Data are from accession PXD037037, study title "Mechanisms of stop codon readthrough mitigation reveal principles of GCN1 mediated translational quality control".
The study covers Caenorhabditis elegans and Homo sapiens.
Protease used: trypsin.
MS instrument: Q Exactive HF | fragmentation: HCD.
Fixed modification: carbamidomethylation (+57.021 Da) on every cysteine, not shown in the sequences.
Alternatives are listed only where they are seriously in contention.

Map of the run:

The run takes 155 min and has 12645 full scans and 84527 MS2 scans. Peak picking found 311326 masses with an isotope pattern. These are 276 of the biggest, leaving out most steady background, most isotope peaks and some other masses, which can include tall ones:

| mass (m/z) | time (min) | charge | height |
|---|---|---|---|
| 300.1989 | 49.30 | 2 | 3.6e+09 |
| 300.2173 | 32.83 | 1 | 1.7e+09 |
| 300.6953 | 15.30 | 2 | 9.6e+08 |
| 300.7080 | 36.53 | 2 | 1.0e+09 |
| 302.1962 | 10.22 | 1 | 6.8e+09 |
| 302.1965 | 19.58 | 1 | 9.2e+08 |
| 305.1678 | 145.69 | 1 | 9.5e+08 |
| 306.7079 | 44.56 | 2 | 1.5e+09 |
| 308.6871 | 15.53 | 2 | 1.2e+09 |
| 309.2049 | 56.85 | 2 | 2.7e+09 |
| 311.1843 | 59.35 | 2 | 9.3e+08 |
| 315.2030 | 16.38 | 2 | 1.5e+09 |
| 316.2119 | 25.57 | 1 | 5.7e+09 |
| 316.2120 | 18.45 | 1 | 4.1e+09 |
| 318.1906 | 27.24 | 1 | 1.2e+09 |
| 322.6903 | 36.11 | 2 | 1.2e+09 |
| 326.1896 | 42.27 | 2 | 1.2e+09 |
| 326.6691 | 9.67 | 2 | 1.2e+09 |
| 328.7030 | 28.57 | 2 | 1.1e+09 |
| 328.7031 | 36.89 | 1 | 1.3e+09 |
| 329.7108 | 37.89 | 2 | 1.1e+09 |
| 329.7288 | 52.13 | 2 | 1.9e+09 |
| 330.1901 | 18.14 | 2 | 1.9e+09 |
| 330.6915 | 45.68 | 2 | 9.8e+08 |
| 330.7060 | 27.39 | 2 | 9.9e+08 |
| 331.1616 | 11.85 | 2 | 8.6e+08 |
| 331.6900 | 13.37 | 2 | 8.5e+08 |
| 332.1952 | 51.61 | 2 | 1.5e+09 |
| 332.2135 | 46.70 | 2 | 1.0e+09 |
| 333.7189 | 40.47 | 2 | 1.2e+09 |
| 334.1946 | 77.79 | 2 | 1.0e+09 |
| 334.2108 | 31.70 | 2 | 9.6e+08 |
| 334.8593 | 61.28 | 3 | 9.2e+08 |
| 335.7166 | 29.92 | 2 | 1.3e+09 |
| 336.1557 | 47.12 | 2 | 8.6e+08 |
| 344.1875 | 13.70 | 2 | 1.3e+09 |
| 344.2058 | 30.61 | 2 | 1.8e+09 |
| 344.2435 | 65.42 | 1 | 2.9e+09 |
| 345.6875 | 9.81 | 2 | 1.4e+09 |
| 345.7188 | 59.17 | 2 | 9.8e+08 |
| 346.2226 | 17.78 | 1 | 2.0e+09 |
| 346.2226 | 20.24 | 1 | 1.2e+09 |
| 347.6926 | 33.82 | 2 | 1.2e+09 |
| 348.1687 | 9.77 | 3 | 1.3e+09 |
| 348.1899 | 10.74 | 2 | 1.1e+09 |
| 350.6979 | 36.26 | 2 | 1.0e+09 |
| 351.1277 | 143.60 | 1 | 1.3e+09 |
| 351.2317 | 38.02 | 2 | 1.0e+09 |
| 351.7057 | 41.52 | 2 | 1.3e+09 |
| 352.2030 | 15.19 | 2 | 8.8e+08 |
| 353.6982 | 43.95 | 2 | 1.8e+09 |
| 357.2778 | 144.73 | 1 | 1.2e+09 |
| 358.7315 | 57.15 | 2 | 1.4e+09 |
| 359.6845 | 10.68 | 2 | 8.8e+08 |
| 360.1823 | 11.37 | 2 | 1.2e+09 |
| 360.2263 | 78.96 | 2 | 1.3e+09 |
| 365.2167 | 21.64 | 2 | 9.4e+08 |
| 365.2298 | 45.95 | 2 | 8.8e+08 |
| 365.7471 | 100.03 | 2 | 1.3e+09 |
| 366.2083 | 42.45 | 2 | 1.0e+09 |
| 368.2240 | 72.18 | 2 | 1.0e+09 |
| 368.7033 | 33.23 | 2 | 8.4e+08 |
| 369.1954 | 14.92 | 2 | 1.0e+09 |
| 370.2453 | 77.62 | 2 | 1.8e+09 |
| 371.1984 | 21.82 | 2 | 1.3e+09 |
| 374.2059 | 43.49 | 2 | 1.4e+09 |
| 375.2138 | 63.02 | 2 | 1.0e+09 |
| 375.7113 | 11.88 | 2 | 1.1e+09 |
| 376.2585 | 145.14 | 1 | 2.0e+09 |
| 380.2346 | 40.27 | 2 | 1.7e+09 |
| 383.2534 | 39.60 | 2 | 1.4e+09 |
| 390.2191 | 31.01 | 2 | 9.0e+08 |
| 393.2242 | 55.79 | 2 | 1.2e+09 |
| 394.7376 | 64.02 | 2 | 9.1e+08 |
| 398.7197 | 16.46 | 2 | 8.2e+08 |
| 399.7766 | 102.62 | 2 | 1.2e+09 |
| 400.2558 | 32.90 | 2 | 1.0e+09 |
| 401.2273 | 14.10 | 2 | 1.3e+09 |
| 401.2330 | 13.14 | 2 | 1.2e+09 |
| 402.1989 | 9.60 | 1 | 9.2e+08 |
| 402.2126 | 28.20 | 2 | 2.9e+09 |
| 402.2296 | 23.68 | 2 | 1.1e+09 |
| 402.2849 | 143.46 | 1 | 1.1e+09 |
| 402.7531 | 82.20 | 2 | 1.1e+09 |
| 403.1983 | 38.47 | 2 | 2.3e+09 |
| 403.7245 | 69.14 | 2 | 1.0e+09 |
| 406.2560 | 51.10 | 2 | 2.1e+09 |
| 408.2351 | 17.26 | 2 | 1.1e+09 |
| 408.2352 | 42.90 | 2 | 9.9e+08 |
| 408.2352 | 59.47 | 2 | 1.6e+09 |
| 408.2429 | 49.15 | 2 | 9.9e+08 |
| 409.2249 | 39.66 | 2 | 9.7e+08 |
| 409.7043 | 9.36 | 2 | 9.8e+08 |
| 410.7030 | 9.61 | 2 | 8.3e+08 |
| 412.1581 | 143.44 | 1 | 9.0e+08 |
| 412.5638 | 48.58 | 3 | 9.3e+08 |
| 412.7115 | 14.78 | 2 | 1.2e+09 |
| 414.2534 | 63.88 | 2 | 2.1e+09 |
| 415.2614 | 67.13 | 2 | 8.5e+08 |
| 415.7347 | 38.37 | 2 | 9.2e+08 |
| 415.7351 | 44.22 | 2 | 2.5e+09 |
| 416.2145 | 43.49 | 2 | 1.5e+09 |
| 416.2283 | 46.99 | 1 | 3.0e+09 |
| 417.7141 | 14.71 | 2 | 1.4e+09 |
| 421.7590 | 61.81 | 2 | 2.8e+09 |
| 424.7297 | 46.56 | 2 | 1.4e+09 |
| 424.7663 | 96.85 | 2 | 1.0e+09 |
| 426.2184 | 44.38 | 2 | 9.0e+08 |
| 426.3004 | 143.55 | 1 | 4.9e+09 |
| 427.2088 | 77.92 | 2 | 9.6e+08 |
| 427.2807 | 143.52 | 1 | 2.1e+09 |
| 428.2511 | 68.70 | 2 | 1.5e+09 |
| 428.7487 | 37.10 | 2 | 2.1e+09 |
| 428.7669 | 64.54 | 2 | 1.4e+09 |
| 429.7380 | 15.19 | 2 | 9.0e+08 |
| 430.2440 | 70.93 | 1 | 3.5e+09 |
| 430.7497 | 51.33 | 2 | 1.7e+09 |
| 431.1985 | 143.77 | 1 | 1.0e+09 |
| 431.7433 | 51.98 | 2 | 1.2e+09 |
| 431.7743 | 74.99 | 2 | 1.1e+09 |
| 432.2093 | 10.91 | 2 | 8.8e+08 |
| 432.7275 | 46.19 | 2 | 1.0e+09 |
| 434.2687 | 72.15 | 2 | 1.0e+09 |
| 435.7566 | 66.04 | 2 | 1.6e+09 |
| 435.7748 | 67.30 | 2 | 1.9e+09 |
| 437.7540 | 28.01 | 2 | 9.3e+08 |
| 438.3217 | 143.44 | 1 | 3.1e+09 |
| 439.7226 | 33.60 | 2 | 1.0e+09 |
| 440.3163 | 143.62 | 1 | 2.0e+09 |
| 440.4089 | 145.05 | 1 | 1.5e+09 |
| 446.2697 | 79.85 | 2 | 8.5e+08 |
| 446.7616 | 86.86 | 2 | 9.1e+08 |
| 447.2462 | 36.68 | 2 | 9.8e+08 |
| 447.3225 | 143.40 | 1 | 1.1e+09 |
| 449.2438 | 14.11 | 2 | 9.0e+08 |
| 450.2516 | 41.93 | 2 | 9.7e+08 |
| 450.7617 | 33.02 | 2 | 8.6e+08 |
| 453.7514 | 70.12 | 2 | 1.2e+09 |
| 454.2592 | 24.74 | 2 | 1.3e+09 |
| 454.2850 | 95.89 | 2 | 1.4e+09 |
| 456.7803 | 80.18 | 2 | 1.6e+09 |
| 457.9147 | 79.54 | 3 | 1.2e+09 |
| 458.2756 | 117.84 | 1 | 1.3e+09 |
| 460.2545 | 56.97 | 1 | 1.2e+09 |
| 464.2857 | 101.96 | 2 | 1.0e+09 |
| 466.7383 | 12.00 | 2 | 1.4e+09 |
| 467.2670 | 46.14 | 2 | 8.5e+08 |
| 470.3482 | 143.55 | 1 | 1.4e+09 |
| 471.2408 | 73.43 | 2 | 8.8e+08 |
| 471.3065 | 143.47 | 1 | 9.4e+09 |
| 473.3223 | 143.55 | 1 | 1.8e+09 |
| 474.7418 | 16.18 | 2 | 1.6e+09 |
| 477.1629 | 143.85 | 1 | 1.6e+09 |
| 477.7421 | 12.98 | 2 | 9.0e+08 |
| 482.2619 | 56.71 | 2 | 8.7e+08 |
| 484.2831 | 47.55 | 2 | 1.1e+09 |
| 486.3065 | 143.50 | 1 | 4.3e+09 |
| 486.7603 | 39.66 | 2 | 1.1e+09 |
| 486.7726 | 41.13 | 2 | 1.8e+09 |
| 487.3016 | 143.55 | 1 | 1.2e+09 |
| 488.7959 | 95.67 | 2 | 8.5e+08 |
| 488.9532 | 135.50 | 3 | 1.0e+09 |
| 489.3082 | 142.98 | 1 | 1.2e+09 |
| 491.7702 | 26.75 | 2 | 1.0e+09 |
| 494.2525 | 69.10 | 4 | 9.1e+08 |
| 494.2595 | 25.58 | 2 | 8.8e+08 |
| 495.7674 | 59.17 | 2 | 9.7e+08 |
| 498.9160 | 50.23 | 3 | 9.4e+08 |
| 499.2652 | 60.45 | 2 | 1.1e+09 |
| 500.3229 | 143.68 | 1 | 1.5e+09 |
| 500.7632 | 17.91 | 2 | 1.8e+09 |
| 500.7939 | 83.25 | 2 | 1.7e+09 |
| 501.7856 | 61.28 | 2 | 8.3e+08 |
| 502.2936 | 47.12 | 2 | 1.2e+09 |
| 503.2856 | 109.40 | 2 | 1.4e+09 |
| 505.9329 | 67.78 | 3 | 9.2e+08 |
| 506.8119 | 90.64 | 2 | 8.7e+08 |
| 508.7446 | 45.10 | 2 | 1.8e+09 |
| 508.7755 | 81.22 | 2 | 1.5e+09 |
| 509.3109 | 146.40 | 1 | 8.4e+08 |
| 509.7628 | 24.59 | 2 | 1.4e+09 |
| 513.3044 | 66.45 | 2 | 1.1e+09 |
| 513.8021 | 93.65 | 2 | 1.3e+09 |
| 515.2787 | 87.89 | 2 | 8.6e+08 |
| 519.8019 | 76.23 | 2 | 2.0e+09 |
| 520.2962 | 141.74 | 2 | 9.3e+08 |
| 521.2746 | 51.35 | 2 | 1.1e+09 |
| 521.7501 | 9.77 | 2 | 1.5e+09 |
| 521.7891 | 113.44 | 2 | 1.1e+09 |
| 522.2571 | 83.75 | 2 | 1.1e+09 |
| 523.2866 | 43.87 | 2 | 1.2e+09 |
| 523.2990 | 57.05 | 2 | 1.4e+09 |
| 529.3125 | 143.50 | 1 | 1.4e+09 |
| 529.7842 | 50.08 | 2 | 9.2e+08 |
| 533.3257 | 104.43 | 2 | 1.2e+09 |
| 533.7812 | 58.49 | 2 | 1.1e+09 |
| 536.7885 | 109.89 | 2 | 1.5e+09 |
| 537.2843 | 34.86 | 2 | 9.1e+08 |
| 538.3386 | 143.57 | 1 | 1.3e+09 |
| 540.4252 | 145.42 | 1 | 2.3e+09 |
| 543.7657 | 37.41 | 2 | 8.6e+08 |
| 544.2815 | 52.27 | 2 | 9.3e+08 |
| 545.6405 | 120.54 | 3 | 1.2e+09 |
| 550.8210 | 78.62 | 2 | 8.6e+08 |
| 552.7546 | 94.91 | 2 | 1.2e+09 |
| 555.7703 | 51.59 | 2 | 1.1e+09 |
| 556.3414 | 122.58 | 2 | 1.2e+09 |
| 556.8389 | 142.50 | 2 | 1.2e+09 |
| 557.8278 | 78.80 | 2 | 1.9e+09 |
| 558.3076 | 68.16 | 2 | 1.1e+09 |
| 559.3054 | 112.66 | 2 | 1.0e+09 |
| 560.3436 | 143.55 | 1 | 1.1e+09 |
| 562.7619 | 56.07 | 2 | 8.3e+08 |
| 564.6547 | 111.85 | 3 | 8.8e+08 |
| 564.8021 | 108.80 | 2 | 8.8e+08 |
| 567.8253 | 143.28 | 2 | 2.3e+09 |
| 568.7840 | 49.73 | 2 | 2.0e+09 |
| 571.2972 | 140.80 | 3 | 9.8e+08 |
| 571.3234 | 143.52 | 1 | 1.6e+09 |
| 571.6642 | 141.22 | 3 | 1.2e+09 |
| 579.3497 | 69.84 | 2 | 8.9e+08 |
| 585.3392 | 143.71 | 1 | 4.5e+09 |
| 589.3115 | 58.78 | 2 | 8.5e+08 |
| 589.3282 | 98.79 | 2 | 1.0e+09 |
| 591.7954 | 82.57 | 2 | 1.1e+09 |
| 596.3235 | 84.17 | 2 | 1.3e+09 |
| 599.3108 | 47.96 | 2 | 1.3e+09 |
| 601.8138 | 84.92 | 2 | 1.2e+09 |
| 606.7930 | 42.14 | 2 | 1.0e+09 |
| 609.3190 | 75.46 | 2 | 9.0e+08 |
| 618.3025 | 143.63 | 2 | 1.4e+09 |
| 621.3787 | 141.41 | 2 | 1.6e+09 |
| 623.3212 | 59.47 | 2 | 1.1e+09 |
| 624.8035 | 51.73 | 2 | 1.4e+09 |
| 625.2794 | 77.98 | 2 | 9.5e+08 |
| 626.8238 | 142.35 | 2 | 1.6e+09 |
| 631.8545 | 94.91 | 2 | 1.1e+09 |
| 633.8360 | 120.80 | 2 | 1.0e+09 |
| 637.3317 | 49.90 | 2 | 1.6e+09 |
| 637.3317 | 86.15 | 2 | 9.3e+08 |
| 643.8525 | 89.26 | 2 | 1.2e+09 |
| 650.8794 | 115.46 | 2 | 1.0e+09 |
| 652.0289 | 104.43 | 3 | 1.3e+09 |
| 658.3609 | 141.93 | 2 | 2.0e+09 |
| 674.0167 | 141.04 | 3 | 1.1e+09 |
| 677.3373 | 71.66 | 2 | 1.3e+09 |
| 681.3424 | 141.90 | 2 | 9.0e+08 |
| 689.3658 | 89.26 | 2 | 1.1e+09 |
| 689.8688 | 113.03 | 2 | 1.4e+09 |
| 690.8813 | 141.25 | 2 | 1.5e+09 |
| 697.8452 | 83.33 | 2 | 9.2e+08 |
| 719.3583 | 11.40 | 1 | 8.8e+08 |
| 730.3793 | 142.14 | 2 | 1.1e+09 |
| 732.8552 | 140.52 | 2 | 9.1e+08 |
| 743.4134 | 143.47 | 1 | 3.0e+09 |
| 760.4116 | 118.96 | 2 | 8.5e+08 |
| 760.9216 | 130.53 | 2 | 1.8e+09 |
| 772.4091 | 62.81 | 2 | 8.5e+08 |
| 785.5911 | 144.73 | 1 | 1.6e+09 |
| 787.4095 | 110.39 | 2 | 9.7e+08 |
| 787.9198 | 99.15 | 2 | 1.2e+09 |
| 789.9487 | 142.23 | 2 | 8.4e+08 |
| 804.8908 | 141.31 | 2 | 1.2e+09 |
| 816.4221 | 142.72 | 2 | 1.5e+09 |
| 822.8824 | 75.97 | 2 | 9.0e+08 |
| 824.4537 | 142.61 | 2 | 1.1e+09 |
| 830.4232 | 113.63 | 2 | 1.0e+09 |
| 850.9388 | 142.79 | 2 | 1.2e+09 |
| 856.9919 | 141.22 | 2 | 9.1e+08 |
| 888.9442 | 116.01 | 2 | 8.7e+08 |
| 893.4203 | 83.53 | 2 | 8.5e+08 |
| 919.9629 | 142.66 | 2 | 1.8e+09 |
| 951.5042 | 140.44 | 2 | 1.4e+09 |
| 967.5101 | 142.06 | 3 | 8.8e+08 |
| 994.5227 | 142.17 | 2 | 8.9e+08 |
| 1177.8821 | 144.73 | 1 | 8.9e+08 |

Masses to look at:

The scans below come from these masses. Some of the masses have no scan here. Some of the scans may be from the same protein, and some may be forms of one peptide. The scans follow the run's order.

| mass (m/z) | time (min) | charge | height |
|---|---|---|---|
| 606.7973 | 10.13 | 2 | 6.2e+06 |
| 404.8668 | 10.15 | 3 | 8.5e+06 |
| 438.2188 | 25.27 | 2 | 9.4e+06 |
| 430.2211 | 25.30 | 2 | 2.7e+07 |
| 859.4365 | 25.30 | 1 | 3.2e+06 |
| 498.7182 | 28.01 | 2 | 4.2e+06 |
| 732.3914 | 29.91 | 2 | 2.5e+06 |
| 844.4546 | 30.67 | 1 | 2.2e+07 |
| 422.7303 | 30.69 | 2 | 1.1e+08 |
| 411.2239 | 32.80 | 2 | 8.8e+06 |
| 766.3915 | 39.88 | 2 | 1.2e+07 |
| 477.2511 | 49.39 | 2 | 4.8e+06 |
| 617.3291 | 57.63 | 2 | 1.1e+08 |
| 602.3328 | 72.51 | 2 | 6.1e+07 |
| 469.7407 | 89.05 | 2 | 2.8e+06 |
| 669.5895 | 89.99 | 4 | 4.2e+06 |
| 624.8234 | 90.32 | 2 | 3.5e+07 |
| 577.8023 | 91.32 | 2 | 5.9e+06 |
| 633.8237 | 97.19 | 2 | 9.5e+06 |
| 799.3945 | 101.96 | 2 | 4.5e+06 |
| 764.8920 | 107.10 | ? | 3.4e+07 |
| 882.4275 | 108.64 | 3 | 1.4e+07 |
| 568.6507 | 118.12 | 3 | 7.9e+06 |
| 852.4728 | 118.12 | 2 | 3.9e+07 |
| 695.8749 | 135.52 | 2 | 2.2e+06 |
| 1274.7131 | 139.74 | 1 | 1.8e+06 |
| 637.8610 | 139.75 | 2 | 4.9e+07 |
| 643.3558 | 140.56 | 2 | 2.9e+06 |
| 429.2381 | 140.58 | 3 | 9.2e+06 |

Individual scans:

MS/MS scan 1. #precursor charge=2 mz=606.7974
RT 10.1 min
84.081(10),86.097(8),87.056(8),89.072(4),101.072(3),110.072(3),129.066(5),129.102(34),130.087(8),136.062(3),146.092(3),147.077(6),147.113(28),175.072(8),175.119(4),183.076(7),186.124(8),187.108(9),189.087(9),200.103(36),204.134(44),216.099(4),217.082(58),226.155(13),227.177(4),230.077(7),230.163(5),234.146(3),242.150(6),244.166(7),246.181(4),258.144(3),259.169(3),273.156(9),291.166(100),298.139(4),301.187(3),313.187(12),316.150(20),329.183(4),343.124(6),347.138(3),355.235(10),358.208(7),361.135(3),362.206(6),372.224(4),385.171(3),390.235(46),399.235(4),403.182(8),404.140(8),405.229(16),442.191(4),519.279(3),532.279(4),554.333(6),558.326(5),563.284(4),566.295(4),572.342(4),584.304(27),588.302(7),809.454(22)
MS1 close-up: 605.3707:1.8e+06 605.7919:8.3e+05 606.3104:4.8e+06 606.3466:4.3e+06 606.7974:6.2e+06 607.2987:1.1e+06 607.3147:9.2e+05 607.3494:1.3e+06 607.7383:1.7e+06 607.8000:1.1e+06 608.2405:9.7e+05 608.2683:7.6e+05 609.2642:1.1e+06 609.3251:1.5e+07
Top hit: SSNDPKPEGGPK
Probability: 0.99
Close rivals: n/a
Source protein: Collagen triple helix repeat protein (C03C11.1, Q9XVT6)
Identified fragments:
mz,ion
84.081,immonium K-NH3
87.056,immonium N
129.102,y1-H2O
130.087,y1-NH3
147.077,a2
147.113,y1
175.072,b2
226.155,y2-H2O
244.166,y2
301.187,y3
358.208,y4
404.140,b4
405.229,y8 2+
563.284,y11 2+
566.295,y6-H2O
584.304,y6
809.454,y8

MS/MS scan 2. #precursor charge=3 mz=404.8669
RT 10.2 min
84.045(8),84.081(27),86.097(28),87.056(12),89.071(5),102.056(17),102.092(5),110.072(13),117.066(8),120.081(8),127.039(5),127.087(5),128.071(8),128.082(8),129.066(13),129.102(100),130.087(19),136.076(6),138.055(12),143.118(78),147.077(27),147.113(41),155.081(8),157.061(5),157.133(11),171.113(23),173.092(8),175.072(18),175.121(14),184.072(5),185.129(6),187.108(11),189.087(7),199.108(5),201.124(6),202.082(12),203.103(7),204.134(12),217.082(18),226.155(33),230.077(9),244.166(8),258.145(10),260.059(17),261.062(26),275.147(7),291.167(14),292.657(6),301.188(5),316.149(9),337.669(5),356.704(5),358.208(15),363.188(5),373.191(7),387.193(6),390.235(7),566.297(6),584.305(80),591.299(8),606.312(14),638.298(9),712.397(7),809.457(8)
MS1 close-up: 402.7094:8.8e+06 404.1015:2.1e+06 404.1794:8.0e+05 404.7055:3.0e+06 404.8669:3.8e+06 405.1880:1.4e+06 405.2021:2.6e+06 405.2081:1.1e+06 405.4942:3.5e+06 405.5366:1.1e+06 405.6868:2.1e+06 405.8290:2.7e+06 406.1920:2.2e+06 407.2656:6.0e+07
Same neutral mass as scan 1, at another charge and at about the same time. Recurring here: scan 1's b2, y1, y2, y3, y4, y6 and y8.
Top hit: SSNDPKPEGGPK
Probability: 0.99
Close rivals: n/a
Source protein: Collagen triple helix repeat protein (C03C11.1, Q9XVT6)
Identified fragments:
mz,ion
84.045,immonium E-H2O
84.081,immonium K-NH3
87.056,immonium N
102.056,immonium E
129.102,y1-H2O
130.087,y1-NH3
147.077,a2
147.113,y1
157.061,b2-H2O
175.072,b2
226.155,y2-H2O
244.166,y2
292.657,y6 2+
301.188,y3
356.704,y7 2+
358.208,y4
566.297,y6-H2O
584.305,y6
712.397,y7
809.457,y8

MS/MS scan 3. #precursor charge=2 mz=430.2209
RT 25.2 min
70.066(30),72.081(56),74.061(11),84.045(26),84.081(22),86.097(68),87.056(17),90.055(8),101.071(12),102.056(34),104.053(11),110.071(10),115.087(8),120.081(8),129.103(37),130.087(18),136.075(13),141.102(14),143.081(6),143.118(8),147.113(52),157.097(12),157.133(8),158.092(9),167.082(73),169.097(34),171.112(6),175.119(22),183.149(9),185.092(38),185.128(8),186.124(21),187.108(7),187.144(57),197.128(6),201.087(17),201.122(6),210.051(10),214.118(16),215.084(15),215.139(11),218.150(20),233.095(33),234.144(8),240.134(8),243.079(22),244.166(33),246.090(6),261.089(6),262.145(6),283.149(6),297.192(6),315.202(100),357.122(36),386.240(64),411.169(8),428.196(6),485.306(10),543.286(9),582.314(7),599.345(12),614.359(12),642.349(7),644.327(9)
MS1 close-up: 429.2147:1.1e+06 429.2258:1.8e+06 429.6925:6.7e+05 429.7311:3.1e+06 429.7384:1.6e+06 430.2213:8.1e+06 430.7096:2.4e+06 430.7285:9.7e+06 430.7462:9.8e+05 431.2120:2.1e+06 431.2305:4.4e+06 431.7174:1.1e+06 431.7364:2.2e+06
Top hit: EMNVAPAK
Probability: 0.99
Close rivals: n/a
Source protein: Major sperm protein (CELE_F53B6.4, Q9XVN1)
Identified fragments:
mz,ion
70.066,immonium P
72.081,immonium V
84.045,immonium E-H2O
84.081,immonium K-NH3
87.056,immonium N
102.056,a1
104.053,immonium M
129.103,y1-H2O
130.087,y1-NH3
141.102,AP-CO internal
143.118,VA-CO internal
147.113,y1
169.097,AP internal
171.112,VA internal
186.124,NV-CO internal
201.122,y2-NH3
214.118,NV internal
218.150,y2
233.095,a2
240.134,APA internal
243.079,b2-H2O
246.090,MN internal
261.089,b2
297.192,y3-H2O
315.202,y3
357.122,b3-H2O
386.240,y4
485.306,y5
599.345,y6

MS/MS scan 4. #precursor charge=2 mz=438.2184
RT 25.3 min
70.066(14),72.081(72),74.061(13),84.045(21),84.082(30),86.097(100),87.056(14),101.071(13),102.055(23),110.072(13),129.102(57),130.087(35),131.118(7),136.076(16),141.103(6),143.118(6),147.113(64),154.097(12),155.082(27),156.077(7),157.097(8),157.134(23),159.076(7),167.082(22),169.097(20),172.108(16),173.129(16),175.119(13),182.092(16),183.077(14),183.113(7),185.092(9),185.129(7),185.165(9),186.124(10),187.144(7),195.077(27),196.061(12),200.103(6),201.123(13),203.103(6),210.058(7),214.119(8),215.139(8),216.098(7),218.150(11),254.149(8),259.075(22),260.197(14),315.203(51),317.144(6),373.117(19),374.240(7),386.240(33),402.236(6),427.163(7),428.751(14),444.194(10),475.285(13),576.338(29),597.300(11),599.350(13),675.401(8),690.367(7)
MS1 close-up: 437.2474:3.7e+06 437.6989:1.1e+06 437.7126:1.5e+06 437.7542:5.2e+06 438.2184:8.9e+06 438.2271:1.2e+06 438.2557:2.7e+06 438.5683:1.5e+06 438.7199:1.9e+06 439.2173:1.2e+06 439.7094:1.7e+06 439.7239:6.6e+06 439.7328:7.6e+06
Relative to scan 3, this peptide measures about 16.00 Da heavier. Shared peaks include scan 3's y1, y2, y3, y4 and y6.
Top hit: EM[+15.9949]NVAPAK
Probability: 0.99
Close rivals: n/a
Source protein: Major sperm protein (CELE_F53B6.4, Q9XVN1)
Identified fragments:
mz,ion
70.066,immonium P
72.081,immonium V
84.045,immonium E-H2O
84.082,immonium K-NH3
87.056,immonium N
102.055,a1
129.102,y1-H2O
130.087,y1-NH3
147.113,y1
201.123,y2-NH3
218.150,y2
259.075,b2-H2O
315.203,y3
373.117,b3-H2O
386.240,y4
599.350,y6

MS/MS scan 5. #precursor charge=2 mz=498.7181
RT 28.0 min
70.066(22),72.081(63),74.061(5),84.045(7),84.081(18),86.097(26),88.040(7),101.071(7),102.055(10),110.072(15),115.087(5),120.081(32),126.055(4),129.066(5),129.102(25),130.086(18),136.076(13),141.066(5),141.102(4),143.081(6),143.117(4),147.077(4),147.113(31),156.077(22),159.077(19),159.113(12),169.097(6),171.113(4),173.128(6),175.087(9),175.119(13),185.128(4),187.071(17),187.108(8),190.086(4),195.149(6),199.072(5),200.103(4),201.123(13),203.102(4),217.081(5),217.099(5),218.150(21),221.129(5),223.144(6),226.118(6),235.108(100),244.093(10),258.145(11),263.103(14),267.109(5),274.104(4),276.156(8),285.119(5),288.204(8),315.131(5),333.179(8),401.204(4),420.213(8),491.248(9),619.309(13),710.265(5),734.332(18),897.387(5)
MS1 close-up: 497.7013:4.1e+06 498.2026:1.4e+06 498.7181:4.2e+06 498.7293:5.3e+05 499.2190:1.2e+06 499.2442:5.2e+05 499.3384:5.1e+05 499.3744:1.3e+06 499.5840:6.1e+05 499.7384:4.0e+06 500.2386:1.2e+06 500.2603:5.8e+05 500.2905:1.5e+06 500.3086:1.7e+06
Top hit: DFDGAASDAK
Probability: 0.99
Close rivals: n/a
Source protein: NCAM (Neural cell adhesion molecule) homolog (ncam-1, Q8MQ86)
Identified fragments:
mz,ion
84.081,immonium K-NH3
88.040,a1
120.081,immonium F
129.102,y1-H2O
130.086,y1-NH3
147.113,y1
200.103,GAA internal
201.123,y2-NH3
218.150,y2
235.108,a2
244.093,DGA internal
263.103,b2
274.104,ASD internal
315.131,DGAA internal
333.179,y3
420.213,y4
491.248,y5
619.309,y7
734.332,y8

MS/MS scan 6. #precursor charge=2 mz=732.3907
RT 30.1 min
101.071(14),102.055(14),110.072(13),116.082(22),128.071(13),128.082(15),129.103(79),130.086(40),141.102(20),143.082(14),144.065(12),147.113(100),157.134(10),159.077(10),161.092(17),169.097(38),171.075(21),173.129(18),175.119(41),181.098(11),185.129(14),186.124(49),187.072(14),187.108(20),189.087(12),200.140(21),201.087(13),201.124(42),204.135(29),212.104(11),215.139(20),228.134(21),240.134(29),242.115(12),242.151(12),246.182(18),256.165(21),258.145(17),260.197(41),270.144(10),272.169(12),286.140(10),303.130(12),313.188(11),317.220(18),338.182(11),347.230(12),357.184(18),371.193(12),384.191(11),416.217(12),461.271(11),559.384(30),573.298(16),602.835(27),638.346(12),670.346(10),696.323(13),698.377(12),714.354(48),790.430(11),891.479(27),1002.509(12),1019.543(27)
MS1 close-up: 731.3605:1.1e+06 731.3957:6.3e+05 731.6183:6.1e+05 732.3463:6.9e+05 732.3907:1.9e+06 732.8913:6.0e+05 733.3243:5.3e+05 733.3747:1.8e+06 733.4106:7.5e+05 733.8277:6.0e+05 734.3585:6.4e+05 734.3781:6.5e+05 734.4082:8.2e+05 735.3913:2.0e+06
Top hit: unassigned

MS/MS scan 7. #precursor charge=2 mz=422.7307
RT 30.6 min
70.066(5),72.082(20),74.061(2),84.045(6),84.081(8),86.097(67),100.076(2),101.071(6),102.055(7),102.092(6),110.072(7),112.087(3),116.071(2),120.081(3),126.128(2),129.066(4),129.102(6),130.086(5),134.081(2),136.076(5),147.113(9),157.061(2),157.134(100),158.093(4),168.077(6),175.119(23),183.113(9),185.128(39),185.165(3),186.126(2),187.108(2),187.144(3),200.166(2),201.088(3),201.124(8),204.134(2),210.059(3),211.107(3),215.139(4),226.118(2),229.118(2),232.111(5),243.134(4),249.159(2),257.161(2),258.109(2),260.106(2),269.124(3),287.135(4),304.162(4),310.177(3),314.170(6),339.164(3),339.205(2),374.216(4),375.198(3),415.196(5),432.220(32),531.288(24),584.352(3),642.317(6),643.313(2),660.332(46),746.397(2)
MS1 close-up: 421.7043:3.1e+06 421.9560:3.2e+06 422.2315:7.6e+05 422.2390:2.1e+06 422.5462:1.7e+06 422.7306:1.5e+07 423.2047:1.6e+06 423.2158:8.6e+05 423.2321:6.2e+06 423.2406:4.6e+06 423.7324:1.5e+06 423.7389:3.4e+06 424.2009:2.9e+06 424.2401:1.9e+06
Top hit: AIEVGAER
Probability: 0.99
Close rivals: n/a
Source protein: V-type proton ATPase 116 kDa subunit a 2 (vha-5, G5EEK9)
Identified fragments:
mz,ion
72.082,immonium V
84.045,immonium E-H2O
86.097,immonium L/I
101.071,GA-CO internal
102.055,immonium E
112.087,immonium R-NH3
129.066,GA internal
157.134,a2
158.093,y1-NH3
175.119,y1
185.128,b2
201.088,AE internal
201.124,EV-CO internal
211.107,EV-H2O internal
215.139,IE-CO internal
229.118,EV internal
243.134,IE internal
258.109,GAE internal
287.135,y2-NH3
304.162,y2
314.170,b3
375.198,y3
415.196,y4-NH3
432.220,y4
531.288,y5
642.317,y6-H2O
660.332,y6

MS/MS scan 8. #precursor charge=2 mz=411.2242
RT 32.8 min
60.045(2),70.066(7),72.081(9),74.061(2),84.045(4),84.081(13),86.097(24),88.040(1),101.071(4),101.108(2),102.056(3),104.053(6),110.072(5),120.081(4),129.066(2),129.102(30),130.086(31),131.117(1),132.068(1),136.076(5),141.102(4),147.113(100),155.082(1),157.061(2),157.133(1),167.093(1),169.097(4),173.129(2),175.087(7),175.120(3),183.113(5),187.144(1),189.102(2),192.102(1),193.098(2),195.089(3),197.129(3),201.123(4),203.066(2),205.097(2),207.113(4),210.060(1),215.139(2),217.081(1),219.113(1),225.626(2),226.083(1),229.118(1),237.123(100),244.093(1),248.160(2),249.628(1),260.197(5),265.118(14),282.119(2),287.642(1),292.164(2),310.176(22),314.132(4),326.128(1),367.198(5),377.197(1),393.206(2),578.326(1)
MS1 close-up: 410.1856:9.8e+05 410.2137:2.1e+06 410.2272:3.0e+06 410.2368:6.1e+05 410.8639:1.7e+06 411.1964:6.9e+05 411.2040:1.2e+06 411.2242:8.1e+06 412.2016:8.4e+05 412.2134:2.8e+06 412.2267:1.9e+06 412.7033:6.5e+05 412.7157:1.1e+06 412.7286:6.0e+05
Top hit: none found

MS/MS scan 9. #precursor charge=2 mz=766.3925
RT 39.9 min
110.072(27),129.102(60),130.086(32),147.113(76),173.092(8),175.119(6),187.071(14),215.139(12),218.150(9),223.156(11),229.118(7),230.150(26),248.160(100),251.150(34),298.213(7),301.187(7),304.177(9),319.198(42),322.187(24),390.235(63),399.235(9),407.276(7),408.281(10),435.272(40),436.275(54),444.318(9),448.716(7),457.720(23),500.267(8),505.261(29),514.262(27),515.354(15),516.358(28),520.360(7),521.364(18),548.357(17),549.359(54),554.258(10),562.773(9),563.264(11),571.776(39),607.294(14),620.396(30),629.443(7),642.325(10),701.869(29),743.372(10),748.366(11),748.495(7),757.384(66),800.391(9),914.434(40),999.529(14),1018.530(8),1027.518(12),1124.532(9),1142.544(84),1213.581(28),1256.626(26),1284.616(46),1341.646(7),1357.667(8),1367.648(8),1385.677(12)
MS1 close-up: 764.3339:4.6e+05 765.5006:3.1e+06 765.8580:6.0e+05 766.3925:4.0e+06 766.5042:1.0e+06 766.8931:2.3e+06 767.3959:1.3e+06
Top hit: LERDDLEKAWEK
Probability: 0.40
Close rivals: n/a
Source protein: Spectrin alpha chain, erythrocytic 1 (SPTA1, P02549, Homo sapiens), if the peptide is right
Identified fragments:
mz,ion
129.102,y1-H2O
130.086,y1-NH3
147.113,y1
215.139,a2
399.235,b3
500.267,b8 2+
514.262,b4
757.384,precursor-H2O 2+
999.529,b8
1018.530,y8
1256.626,b10
1367.648,b11-H2O
1385.677,b11

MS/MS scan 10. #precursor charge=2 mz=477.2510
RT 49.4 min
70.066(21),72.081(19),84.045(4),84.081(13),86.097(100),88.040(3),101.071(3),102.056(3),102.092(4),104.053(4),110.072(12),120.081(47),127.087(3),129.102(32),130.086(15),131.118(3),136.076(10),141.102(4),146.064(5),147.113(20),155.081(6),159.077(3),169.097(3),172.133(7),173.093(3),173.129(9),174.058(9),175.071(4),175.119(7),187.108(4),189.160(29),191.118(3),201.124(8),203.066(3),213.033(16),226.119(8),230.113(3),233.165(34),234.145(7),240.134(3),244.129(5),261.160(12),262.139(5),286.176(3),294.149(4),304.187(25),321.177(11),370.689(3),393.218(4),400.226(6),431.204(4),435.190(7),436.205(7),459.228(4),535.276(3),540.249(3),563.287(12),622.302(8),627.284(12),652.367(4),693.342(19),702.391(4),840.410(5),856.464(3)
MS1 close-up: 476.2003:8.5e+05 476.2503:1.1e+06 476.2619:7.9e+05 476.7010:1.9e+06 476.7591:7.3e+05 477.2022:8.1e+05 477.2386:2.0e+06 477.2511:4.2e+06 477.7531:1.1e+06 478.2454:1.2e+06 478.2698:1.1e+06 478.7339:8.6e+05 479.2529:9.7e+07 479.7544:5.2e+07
Top hit: LFASVDSSK
Probability: 0.99
Close rivals: n/a
Source protein: Protein CLASP-2 (cls-2, P32744)
Identified fragments:
mz,ion
72.081,immonium V
84.081,immonium K-NH3
86.097,immonium L/I
88.040,immonium D
120.081,immonium F
129.102,y1-H2O
130.086,y1-NH3
147.113,y1
159.077,AS internal
169.097,SV-H2O internal
175.071,SS internal
187.108,SV internal
203.066,DS internal
233.165,a2
234.145,y2
261.160,b2
321.177,y3
436.205,y4
535.276,y5
622.302,y6
693.342,y7
840.410,y8

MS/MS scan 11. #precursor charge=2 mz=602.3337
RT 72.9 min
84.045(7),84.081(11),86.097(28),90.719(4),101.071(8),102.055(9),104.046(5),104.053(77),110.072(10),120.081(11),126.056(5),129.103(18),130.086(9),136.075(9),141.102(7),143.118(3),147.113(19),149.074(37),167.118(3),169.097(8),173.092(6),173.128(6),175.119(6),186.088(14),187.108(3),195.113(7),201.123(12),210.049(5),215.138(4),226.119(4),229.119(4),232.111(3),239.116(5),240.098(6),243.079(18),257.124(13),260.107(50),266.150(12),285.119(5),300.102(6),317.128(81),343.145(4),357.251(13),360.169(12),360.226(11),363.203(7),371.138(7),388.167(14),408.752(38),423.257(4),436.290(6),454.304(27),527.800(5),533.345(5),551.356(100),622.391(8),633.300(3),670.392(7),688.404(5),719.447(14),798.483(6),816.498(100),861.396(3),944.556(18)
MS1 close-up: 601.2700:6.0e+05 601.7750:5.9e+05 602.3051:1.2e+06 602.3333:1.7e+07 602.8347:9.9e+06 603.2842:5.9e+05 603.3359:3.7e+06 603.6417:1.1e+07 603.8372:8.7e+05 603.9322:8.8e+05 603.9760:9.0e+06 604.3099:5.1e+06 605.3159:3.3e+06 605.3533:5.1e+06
Top hit: MQGAPPAPPPLK
Probability: 0.99
Close rivals: n/a
Source protein: Uncharacterized protein (C08F8.9, Q7YX96)
Identified fragments:
mz,ion
84.045,immonium Q-NH3
84.081,immonium K-NH3
86.097,immonium L/I
101.071,immonium Q
104.053,immonium M
129.103,y1-H2O
130.086,y1-NH3
141.102,AP-CO internal
147.113,y1
167.118,PP-CO internal
169.097,AP internal
186.088,QG internal
195.113,PP internal
226.119,GAP internal
232.111,a2
243.079,b2-NH3
257.124,QGA internal
260.107,b2
266.150,APP internal
300.102,b3-NH3
317.128,b3
357.251,y3
360.169,a4
360.226,y7 2+
363.203,PPAP internal
371.138,b4-NH3
388.167,b4
408.752,y8 2+
436.290,y4-H2O
454.304,y4
551.356,y5
622.391,y6
719.447,y7
816.498,y8
944.556,y10

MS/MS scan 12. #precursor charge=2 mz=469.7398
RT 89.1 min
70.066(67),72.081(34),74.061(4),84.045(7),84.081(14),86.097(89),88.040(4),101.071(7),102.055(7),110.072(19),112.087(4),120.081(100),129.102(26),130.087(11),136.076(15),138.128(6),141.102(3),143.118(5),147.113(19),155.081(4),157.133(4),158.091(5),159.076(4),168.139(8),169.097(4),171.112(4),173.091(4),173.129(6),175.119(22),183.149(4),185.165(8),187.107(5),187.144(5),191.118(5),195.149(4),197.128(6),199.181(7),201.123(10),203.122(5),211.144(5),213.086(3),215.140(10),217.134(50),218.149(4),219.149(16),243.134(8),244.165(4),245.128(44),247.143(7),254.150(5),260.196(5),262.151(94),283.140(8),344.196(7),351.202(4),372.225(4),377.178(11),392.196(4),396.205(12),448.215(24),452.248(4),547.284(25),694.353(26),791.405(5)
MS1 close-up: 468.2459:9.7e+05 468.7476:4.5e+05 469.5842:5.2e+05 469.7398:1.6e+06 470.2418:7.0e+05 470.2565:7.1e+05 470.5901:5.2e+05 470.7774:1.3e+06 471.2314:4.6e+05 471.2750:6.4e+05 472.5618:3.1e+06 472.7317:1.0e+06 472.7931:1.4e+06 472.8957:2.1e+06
Top hit: FPFGDLSR
Probability: 0.50
Close rivals: n/a
Source protein: Isoform 2 of Son of sevenless homolog 1 (SOS1, Q07889-2, Homo sapiens), if the peptide is right
Identified fragments:
mz,ion
70.066,immonium P
86.097,immonium L/I
88.040,immonium D
112.087,immonium R-NH3
120.081,immonium F
158.091,y1-NH3
173.129,LS-CO internal
175.119,y1
201.123,LS internal
217.134,a2
245.128,b2
262.151,y2
392.196,b3
396.205,y7 2+
547.284,y5
694.353,y6
791.405,y7

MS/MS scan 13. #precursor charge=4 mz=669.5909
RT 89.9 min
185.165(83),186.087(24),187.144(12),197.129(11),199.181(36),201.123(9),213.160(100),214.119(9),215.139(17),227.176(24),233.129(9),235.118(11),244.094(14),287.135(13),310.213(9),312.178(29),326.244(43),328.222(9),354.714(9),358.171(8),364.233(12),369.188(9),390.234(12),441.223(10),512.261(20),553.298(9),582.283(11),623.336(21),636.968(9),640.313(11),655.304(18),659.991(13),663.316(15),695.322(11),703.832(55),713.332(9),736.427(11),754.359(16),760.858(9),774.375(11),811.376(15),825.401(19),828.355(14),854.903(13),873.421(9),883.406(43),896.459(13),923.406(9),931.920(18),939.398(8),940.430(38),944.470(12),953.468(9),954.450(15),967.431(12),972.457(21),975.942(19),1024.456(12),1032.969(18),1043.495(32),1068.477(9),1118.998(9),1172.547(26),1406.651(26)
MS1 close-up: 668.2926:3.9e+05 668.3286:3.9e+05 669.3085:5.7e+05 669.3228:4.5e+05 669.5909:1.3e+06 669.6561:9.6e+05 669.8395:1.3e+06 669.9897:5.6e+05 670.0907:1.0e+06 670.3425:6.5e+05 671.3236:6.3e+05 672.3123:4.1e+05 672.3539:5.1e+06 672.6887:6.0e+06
Top hit: LVLLTANANGSTNPHEAFANQAEHR
Probability: 0.99
Close rivals: n/a
Source protein: Major sperm protein (CELE_F53B6.4, Q9XVN1)
Identified fragments:
mz,ion
185.165,a2
186.087,AN internal
187.144,LT-CO internal
197.129,LT-H2O internal
199.181,LL-CO internal
213.160,b2
215.139,LT internal
227.176,LL internal
235.118,PH internal
287.135,TAN internal
310.213,LLT-H2O internal
312.178,y2
326.244,b3
328.222,LLT internal
358.171,TANA internal
441.223,y3
512.261,y4
640.313,y5
655.304,y11 2+
695.322,y12-NH3 2+
703.832,y12 2+
754.359,y6
760.858,y13 2+
811.376,y14 2+
825.401,y7
854.903,y15 2+
883.406,y16 2+
931.920,y17-NH3 2+
940.430,y17 2+
954.450,y8-H2O
967.431,y18-NH3 2+
972.457,y8
975.942,y18 2+
1024.456,y19-NH3 2+
1032.969,y19 2+
1043.495,y9
1068.477,y20 2+
1118.998,y21 2+
1172.547,y10
1406.651,y12

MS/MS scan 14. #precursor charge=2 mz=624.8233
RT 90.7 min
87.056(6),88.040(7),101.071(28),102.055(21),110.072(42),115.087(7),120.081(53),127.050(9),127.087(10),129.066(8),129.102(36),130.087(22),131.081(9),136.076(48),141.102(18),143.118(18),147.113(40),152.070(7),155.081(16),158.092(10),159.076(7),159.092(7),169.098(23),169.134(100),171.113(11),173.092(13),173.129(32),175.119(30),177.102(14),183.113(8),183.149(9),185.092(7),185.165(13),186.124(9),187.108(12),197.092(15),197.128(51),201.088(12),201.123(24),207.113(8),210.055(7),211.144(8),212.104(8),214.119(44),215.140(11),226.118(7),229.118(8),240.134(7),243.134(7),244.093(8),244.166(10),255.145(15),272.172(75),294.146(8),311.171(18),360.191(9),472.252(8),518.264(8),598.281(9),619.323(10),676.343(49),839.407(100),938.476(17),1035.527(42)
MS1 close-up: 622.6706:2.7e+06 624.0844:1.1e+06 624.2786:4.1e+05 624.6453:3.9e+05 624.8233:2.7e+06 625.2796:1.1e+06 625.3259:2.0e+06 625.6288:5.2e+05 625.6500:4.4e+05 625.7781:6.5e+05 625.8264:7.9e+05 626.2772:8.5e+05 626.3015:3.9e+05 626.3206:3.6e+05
Top hit: VNPVYGFAEPR
Probability: 0.99
Close rivals: n/a
Source protein: Major sperm protein (CELE_F53B6.4, Q9XVN1)
Identified fragments:
mz,ion
87.056,immonium N
102.055,immonium E
120.081,immonium F
136.076,immonium Y
158.092,y1-NH3
169.134,PV-CO internal
173.092,AE-CO internal
175.119,y1
186.124,a2
197.092,b2-NH3
197.128,PV internal
201.088,AE internal
212.104,NP internal
214.119,b2
255.145,y2-NH3
272.172,y2
294.146,b3-NH3
311.171,b3
360.191,PVY internal
472.252,y4
518.264,y9 2+
619.323,y5
676.343,y6
839.407,y7
938.476,y8
1035.527,y9

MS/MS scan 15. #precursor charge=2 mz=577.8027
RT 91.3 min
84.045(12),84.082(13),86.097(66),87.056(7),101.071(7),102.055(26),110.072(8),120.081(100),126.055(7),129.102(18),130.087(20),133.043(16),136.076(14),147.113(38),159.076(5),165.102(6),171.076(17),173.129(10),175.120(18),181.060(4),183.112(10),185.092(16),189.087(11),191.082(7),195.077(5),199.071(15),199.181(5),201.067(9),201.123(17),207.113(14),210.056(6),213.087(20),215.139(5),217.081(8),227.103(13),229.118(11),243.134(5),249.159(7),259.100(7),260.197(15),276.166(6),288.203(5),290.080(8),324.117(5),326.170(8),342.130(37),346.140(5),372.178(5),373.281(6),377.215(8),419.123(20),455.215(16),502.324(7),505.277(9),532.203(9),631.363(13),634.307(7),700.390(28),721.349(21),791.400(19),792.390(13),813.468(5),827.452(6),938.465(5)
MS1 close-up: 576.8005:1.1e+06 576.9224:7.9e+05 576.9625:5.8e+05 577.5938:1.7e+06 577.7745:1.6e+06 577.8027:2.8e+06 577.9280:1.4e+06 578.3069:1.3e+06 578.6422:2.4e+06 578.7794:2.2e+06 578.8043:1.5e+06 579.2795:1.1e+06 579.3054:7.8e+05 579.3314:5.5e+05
Top hit: DPEIPEVEVK
Probability: 0.90
Close rivals: n/a
Source protein: A-to-I RNA editing regulator adr-1 (adr-1, Q9U3D6)
Identified fragments:
mz,ion
84.045,immonium E-H2O
84.082,immonium K-NH3
86.097,immonium L/I
102.055,immonium E
129.102,y1-H2O
130.087,y1-NH3
147.113,y1
185.092,a2
195.077,b2-H2O
213.087,b2
324.117,b3-H2O
326.170,PEV internal
342.130,b3
455.215,b4
700.390,y6
813.468,y7

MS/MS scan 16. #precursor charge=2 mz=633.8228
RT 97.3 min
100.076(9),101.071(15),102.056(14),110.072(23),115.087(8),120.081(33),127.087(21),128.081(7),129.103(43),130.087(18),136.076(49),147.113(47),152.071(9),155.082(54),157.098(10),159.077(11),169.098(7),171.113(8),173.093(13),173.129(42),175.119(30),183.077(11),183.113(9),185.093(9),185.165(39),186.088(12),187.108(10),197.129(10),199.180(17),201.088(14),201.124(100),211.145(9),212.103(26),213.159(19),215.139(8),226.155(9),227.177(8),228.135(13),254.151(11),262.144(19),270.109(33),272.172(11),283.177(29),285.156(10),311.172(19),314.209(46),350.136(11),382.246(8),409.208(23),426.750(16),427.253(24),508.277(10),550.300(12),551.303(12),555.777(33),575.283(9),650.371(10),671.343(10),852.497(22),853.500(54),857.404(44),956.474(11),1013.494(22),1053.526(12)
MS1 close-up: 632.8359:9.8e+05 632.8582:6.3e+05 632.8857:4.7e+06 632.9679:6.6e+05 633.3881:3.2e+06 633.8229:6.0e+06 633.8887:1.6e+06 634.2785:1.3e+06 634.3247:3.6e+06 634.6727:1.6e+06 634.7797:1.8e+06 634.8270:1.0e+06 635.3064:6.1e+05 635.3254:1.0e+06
Top hit: VGPGVGEYVFDK
Probability: 0.99
Close rivals: n/a
Source protein: Ferritin (ftn-2, Q9TYS3)
Identified fragments:
mz,ion
102.056,immonium E
120.081,immonium F
129.103,a2
130.087,y1-NH3
136.076,immonium Y
147.113,y1
157.098,b2
212.103,GPG internal
226.155,a3
254.151,b3
283.177,a4
311.172,b4
350.136,GEY internal
409.208,y3
508.277,y4
555.777,y10 2+
575.283,y11-H2O 2+
671.343,y5
857.404,y7
956.474,y8
1013.494,y9

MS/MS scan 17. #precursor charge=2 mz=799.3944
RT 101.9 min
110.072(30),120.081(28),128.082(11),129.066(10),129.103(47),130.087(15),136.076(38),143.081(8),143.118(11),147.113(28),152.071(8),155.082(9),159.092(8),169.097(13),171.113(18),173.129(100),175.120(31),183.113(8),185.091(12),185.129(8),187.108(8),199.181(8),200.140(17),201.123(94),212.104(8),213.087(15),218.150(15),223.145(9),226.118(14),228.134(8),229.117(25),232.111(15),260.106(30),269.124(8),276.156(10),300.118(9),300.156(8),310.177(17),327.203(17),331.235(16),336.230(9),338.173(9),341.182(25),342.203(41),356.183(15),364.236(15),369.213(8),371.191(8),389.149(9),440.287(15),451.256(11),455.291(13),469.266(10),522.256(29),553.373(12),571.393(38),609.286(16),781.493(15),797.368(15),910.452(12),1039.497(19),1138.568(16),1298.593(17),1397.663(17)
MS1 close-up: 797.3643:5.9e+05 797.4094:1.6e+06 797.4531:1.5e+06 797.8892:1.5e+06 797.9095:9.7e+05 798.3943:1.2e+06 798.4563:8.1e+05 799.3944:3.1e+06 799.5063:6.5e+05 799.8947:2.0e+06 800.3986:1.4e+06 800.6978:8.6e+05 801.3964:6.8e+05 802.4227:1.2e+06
Top hit: TVVCVELSTSPDKY
Probability: 0.99
Close rivals: n/a
Source protein: Uterine Lumin Expressed/locailized (ule-5, Q9XWT3)
Identified fragments:
mz,ion
136.076,immonium Y
173.129,a2
183.113,b2-H2O
201.123,b2
300.118,SPD internal
310.177,y2
341.182,PDK internal
342.203,VEL internal
389.149,CVE internal
522.256,y4
609.286,y5
797.368,y7
910.452,y8
1039.497,y9
1138.568,y10
1298.593,y11
1397.663,y12

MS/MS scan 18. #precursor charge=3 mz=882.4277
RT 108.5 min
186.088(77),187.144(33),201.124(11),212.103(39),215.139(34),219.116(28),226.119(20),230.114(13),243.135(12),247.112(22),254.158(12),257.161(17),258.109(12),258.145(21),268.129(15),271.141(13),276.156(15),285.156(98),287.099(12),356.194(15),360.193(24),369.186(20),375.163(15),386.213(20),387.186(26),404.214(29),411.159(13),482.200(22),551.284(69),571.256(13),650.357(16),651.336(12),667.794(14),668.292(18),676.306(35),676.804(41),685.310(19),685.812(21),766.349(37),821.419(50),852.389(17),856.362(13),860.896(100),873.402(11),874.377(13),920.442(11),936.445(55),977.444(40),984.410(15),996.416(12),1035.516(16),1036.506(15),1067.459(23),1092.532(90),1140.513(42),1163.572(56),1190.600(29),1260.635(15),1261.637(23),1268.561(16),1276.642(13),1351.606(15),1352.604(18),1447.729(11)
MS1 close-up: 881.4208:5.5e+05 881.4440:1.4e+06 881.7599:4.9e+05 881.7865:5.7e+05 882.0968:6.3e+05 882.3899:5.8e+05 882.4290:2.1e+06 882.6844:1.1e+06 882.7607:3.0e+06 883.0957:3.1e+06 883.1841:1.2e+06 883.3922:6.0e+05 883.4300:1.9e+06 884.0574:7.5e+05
Top hit: NAVAGTHDPNYQTLAGVDGNVFQEK
Probability: 0.99
Close rivals: n/a
Source protein: Collagen triple helix repeat protein (C03C11.1, Q9XVT6)
Identified fragments:
mz,ion
186.088,b2
187.144,TL-CO internal
212.103,PN internal
215.139,TL internal
230.114,QT internal
257.161,a3
258.109,QE internal
258.145,y2-H2O
268.129,b3-NH3
271.141,GNV internal
276.156,y2
285.156,b3
287.099,DGN internal
356.194,b4
375.163,b8-NH3 2+
387.186,y3-NH3
404.214,y3
551.284,y4
650.357,y5
676.306,b13-H2O 2+
676.804,b13-NH3 2+
685.310,b13 2+
685.812,b13 2+ iso1
766.349,b8
821.419,y7
936.445,y8
977.444,b10
1035.516,y9
1092.532,y10
1140.513,b11
1163.572,y11
1268.561,b12
1276.642,y12
1351.606,b13-H2O
1352.604,b13-H2O iso1

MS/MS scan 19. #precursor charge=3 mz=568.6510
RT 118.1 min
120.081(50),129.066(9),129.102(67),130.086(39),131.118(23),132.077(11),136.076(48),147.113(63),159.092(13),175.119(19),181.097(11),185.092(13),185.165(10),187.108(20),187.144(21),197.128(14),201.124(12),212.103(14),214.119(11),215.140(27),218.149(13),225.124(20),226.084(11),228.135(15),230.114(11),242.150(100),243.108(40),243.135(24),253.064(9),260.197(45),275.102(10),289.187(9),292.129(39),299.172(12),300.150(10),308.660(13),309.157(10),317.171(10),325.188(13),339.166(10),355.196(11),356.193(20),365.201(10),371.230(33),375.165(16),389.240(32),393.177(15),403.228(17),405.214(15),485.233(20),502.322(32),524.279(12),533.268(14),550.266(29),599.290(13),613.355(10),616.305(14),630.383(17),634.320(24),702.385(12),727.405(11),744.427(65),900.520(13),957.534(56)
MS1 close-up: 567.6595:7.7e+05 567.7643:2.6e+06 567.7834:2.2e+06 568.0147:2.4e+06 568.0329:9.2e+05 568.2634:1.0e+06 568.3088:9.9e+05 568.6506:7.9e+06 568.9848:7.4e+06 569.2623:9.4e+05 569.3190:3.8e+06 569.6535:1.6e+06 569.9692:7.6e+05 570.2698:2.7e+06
Top hit: LQYQTLGGVNQIELK
Probability: 0.99
Close rivals: n/a
Source protein: Major sperm protein (CELE_F53B6.4, Q9XVN1)
Identified fragments:
mz,ion
129.102,y1-H2O
130.086,y1-NH3
136.076,immonium Y
147.113,y1
187.144,TL-CO internal
197.128,TL-H2O internal
212.103,QT-H2O internal
214.119,VN internal
215.140,TL internal
225.124,b2-NH3
228.135,LGG internal
230.114,QT internal
242.150,b2
243.108,NQ internal
243.135,IE internal
260.197,y2
292.129,QY internal
356.193,NQI internal
371.230,y3-H2O
375.165,YQT-H2O internal
389.240,y3
393.177,YQT internal
405.214,b3
485.233,NQIE internal
502.322,y4
533.268,b4
613.355,y5-NH3
616.305,b5-H2O
630.383,y5
634.320,b5
727.405,y6-NH3
744.427,y6
900.520,y8
957.534,y9

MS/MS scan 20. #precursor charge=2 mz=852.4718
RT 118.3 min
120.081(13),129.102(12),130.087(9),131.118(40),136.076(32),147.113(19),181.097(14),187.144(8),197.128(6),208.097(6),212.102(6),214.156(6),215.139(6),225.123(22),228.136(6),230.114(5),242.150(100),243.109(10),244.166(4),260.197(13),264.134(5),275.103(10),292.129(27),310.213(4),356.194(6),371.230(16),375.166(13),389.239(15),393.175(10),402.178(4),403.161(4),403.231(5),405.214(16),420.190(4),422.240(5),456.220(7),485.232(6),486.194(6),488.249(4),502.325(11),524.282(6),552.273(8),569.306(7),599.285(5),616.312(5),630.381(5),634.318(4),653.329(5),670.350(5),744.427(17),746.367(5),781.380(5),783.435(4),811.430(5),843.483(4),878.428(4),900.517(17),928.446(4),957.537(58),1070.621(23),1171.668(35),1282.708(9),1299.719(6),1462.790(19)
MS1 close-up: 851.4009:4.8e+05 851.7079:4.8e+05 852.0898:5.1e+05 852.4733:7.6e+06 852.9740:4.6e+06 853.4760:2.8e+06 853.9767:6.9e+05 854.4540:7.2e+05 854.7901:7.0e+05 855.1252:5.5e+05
Same neutral mass as scan 19, at another charge and at about the same time. The peaks in common include scan 19's y1, y2, y3, y4, y5, y6, y8 and y9.
Top hit: LQYQTLGGVNQIELK
Probability: 0.99
Close rivals: n/a
Source protein: Major sperm protein (CELE_F53B6.4, Q9XVN1)
Identified fragments:
mz,ion
129.102,y1-H2O
130.087,y1-NH3
136.076,immonium Y
147.113,y1
187.144,TL-CO internal
197.128,TL-H2O internal
212.102,QT-H2O internal
214.156,a2
215.139,TL internal
225.123,b2-NH3
228.136,LGG internal
230.114,QT internal
242.150,b2
243.109,NQ internal
260.197,y2
264.134,QY-CO internal
292.129,QY internal
356.194,NQI internal
371.230,y3-H2O
375.166,YQT-H2O internal
389.239,y3
393.175,YQT internal
405.214,b3
420.190,QYQ internal
485.232,NQIE internal
502.325,y4
616.312,b5-H2O
630.381,y5
634.318,b5
744.427,y6
900.517,y8
957.537,y9
1070.621,y10
1171.668,y11
1282.708,y12-NH3
1299.719,y12
1462.790,y13

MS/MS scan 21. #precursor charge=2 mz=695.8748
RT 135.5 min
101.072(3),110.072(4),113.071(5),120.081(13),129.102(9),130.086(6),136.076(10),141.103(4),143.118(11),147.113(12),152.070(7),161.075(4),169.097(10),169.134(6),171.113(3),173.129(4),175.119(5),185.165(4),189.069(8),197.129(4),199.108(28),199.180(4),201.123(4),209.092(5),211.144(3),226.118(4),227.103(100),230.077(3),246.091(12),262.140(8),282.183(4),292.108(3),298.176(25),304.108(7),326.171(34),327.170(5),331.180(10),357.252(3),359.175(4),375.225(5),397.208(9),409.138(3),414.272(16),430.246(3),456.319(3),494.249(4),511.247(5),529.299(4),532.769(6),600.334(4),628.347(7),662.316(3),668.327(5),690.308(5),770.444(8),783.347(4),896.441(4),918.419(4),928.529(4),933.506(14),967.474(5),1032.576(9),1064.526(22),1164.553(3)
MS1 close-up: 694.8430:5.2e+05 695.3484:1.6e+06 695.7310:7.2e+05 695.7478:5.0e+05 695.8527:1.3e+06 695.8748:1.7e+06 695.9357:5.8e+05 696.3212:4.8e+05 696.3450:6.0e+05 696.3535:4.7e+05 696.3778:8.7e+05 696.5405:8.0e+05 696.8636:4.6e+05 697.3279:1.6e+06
Top hit: GMGIVYGLADGPLK
Probability: 0.99
Close rivals: n/a
Source protein: Proteasome component Ecm29 N-terminal domain-containing protein (ecps-1, Q18983)
Identified fragments:
mz,ion
129.102,y1-H2O
130.086,y1-NH3
136.076,immonium Y
147.113,y1
161.075,a2
189.069,b2
246.091,b3
331.180,a4
357.252,y3
359.175,b4
414.272,y4
529.299,y5
600.334,y6
770.444,y8
933.506,y9
1032.576,y10

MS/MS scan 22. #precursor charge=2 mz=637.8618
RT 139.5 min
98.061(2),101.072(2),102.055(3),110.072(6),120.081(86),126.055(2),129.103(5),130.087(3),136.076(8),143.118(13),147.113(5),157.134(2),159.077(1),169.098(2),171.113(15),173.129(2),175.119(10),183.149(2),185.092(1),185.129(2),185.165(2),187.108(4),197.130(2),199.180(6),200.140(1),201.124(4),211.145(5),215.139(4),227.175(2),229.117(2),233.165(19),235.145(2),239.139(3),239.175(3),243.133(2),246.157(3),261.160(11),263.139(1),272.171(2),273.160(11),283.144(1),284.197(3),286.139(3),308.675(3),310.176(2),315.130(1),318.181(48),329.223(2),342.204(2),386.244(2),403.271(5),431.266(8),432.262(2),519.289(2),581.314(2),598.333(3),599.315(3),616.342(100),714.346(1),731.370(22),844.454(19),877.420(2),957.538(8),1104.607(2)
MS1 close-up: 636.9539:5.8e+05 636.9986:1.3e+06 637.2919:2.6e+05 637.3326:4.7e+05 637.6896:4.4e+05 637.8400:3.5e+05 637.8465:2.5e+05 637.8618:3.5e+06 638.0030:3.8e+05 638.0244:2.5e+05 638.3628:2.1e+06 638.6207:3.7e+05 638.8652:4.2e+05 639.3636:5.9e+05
Top hit: GLFLIDPSGTVR
Probability: 0.99
Close rivals: n/a
Source protein: Probable peroxiredoxin prdx-3 (prdx-3, Q21824)
Identified fragments:
mz,ion
120.081,immonium F
143.118,a2
159.077,GT internal
171.113,b2
173.129,TV-CO internal
175.119,y1
185.092,PS internal
199.180,LI-CO internal
201.124,TV internal
227.175,LI internal
229.117,ID internal
233.165,LF-CO internal
261.160,LF internal
308.675,y6 2+
318.181,b3
342.204,LID internal
403.271,a4
431.266,b4
519.289,y5
598.333,y6-H2O
599.315,y6-NH3
616.342,y6
714.346,y7-NH3
731.370,y7
844.454,y8
957.538,y9
1104.607,y10

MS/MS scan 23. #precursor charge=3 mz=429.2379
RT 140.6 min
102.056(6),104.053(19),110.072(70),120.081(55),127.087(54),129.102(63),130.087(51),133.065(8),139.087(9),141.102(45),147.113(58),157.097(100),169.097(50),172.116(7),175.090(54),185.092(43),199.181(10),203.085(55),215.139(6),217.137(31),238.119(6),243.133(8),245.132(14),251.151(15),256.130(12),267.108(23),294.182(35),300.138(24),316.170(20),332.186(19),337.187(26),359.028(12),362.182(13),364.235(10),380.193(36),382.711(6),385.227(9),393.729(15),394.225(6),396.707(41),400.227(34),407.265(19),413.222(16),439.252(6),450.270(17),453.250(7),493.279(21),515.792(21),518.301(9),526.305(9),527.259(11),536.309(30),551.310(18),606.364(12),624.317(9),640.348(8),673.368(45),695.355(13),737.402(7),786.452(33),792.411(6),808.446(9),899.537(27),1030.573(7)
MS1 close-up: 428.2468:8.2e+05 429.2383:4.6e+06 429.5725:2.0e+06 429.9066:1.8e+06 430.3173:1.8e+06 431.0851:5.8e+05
Top hit: SPAMLLHELFK
Probability: 0.99
Close rivals: n/a
Source protein: A-to-I RNA editing regulator adr-1 (adr-1, Q9U3D6)
Identified fragments:
mz,ion
102.056,immonium E
104.053,immonium M
110.072,immonium H
120.081,immonium F
129.102,y1-H2O
130.087,y1-NH3
141.102,PA-CO internal
147.113,y1
157.097,a2
169.097,PA internal
175.090,AM-CO internal
185.092,b2
203.085,AM internal
215.139,EL-CO internal
217.137,ML-CO internal
238.119,b3-H2O
243.133,EL internal
245.132,ML internal
251.151,LH internal
256.130,b3
267.108,HE internal
294.182,y2
300.138,PAM internal
316.170,AML internal
337.187,y5 2+
362.182,LHE-H2O internal
364.235,LLH internal
380.193,LHE internal
393.729,y6 2+
400.227,y10 3+
407.265,y3
413.222,PAML internal
450.270,y7 2+
493.279,LLHE internal
515.792,y8 2+
518.301,y4-H2O
526.305,PAMLL internal
527.259,HELF internal
536.309,y4
551.310,y9 2+
673.368,y5
786.452,y6
899.537,y7
1030.573,y8

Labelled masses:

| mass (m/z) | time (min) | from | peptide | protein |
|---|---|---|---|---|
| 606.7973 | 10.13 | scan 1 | SSNDPKPEGGPK | C03C11.1 |
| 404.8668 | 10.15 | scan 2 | SSNDPKPEGGPK | C03C11.1 |
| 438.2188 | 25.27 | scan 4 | EM[+15.9949]NVAPAK | Major sperm protein (Q9XVN1) |
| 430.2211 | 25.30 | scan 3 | EMNVAPAK | Major sperm protein (Q9XVN1) |
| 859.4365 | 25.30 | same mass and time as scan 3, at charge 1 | EMNVAPAK | Major sperm protein (Q9XVN1) |
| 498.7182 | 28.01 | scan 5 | DFDGAASDAK | ncam-1 |
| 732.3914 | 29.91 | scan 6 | not assigned | - |
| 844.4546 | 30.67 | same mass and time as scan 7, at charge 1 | AIEVGAER | vha-5 |
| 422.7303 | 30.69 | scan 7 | AIEVGAER | vha-5 |
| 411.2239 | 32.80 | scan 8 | not assigned | - |
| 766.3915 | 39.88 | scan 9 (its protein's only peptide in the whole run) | LERDDLEKAWEK (only a guess) | SPTA1, if the peptide is right (rests on one peptide) |
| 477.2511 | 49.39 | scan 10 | LFASVDSSK | cls-2 |
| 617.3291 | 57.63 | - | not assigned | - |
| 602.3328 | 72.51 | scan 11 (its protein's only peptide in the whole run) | MQGAPPAPPPLK | C08F8.9 (rests on one peptide) |
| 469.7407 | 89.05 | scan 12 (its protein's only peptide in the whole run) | FPFGDLSR (uncertain) | SOS1, if the peptide is right (rests on one peptide) |
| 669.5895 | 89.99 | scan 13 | LVLLTANANGSTNPHEAFANQAEHR | Major sperm protein (Q9XVN1) |
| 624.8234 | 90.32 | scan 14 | VNPVYGFAEPR | Major sperm protein (Q9XVN1) |
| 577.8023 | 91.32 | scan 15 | DPEIPEVEVK | adr-1 |
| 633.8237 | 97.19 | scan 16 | VGPGVGEYVFDK | ftn-2 |
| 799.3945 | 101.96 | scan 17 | TVVCVELSTSPDKY | ule-5 |
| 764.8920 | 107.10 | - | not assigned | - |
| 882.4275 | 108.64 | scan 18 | NAVAGTHDPNYQTLAGVDGNVFQEK | C03C11.1 |
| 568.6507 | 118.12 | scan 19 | LQYQTLGGVNQIELK | Major sperm protein (Q9XVN1) |
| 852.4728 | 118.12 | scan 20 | LQYQTLGGVNQIELK | Major sperm protein (Q9XVN1) |
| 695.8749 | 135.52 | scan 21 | GMGIVYGLADGPLK | ecps-1 |
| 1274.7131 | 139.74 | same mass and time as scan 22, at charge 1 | GLFLIDPSGTVR | prdx-3 |
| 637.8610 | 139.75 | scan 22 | GLFLIDPSGTVR | prdx-3 |
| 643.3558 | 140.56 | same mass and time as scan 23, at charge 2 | SPAMLLHELFK | adr-1 |
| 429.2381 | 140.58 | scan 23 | SPAMLLHELFK | adr-1 |

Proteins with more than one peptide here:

- Scans 1, 2 and 18: 2 peptides of Collagen triple helix repeat protein (C03C11.1, Q9XVT6). These scans cover residues 68-79 and 85-109 of its 199 residues.
- Scans 3, 4, 13, 14, 19 and 20: 4 peptides of Major sperm protein (CELE_F53B6.4, Q9XVN1). These scans cover residues 236-258, 279-289 and 308-332 of its 342 residues.
- Scans 15 and 23: 2 peptides of A-to-I RNA editing regulator adr-1 (adr-1, Q9U3D6). These scans cover residues 179-189 and 338-347 of its 964 residues.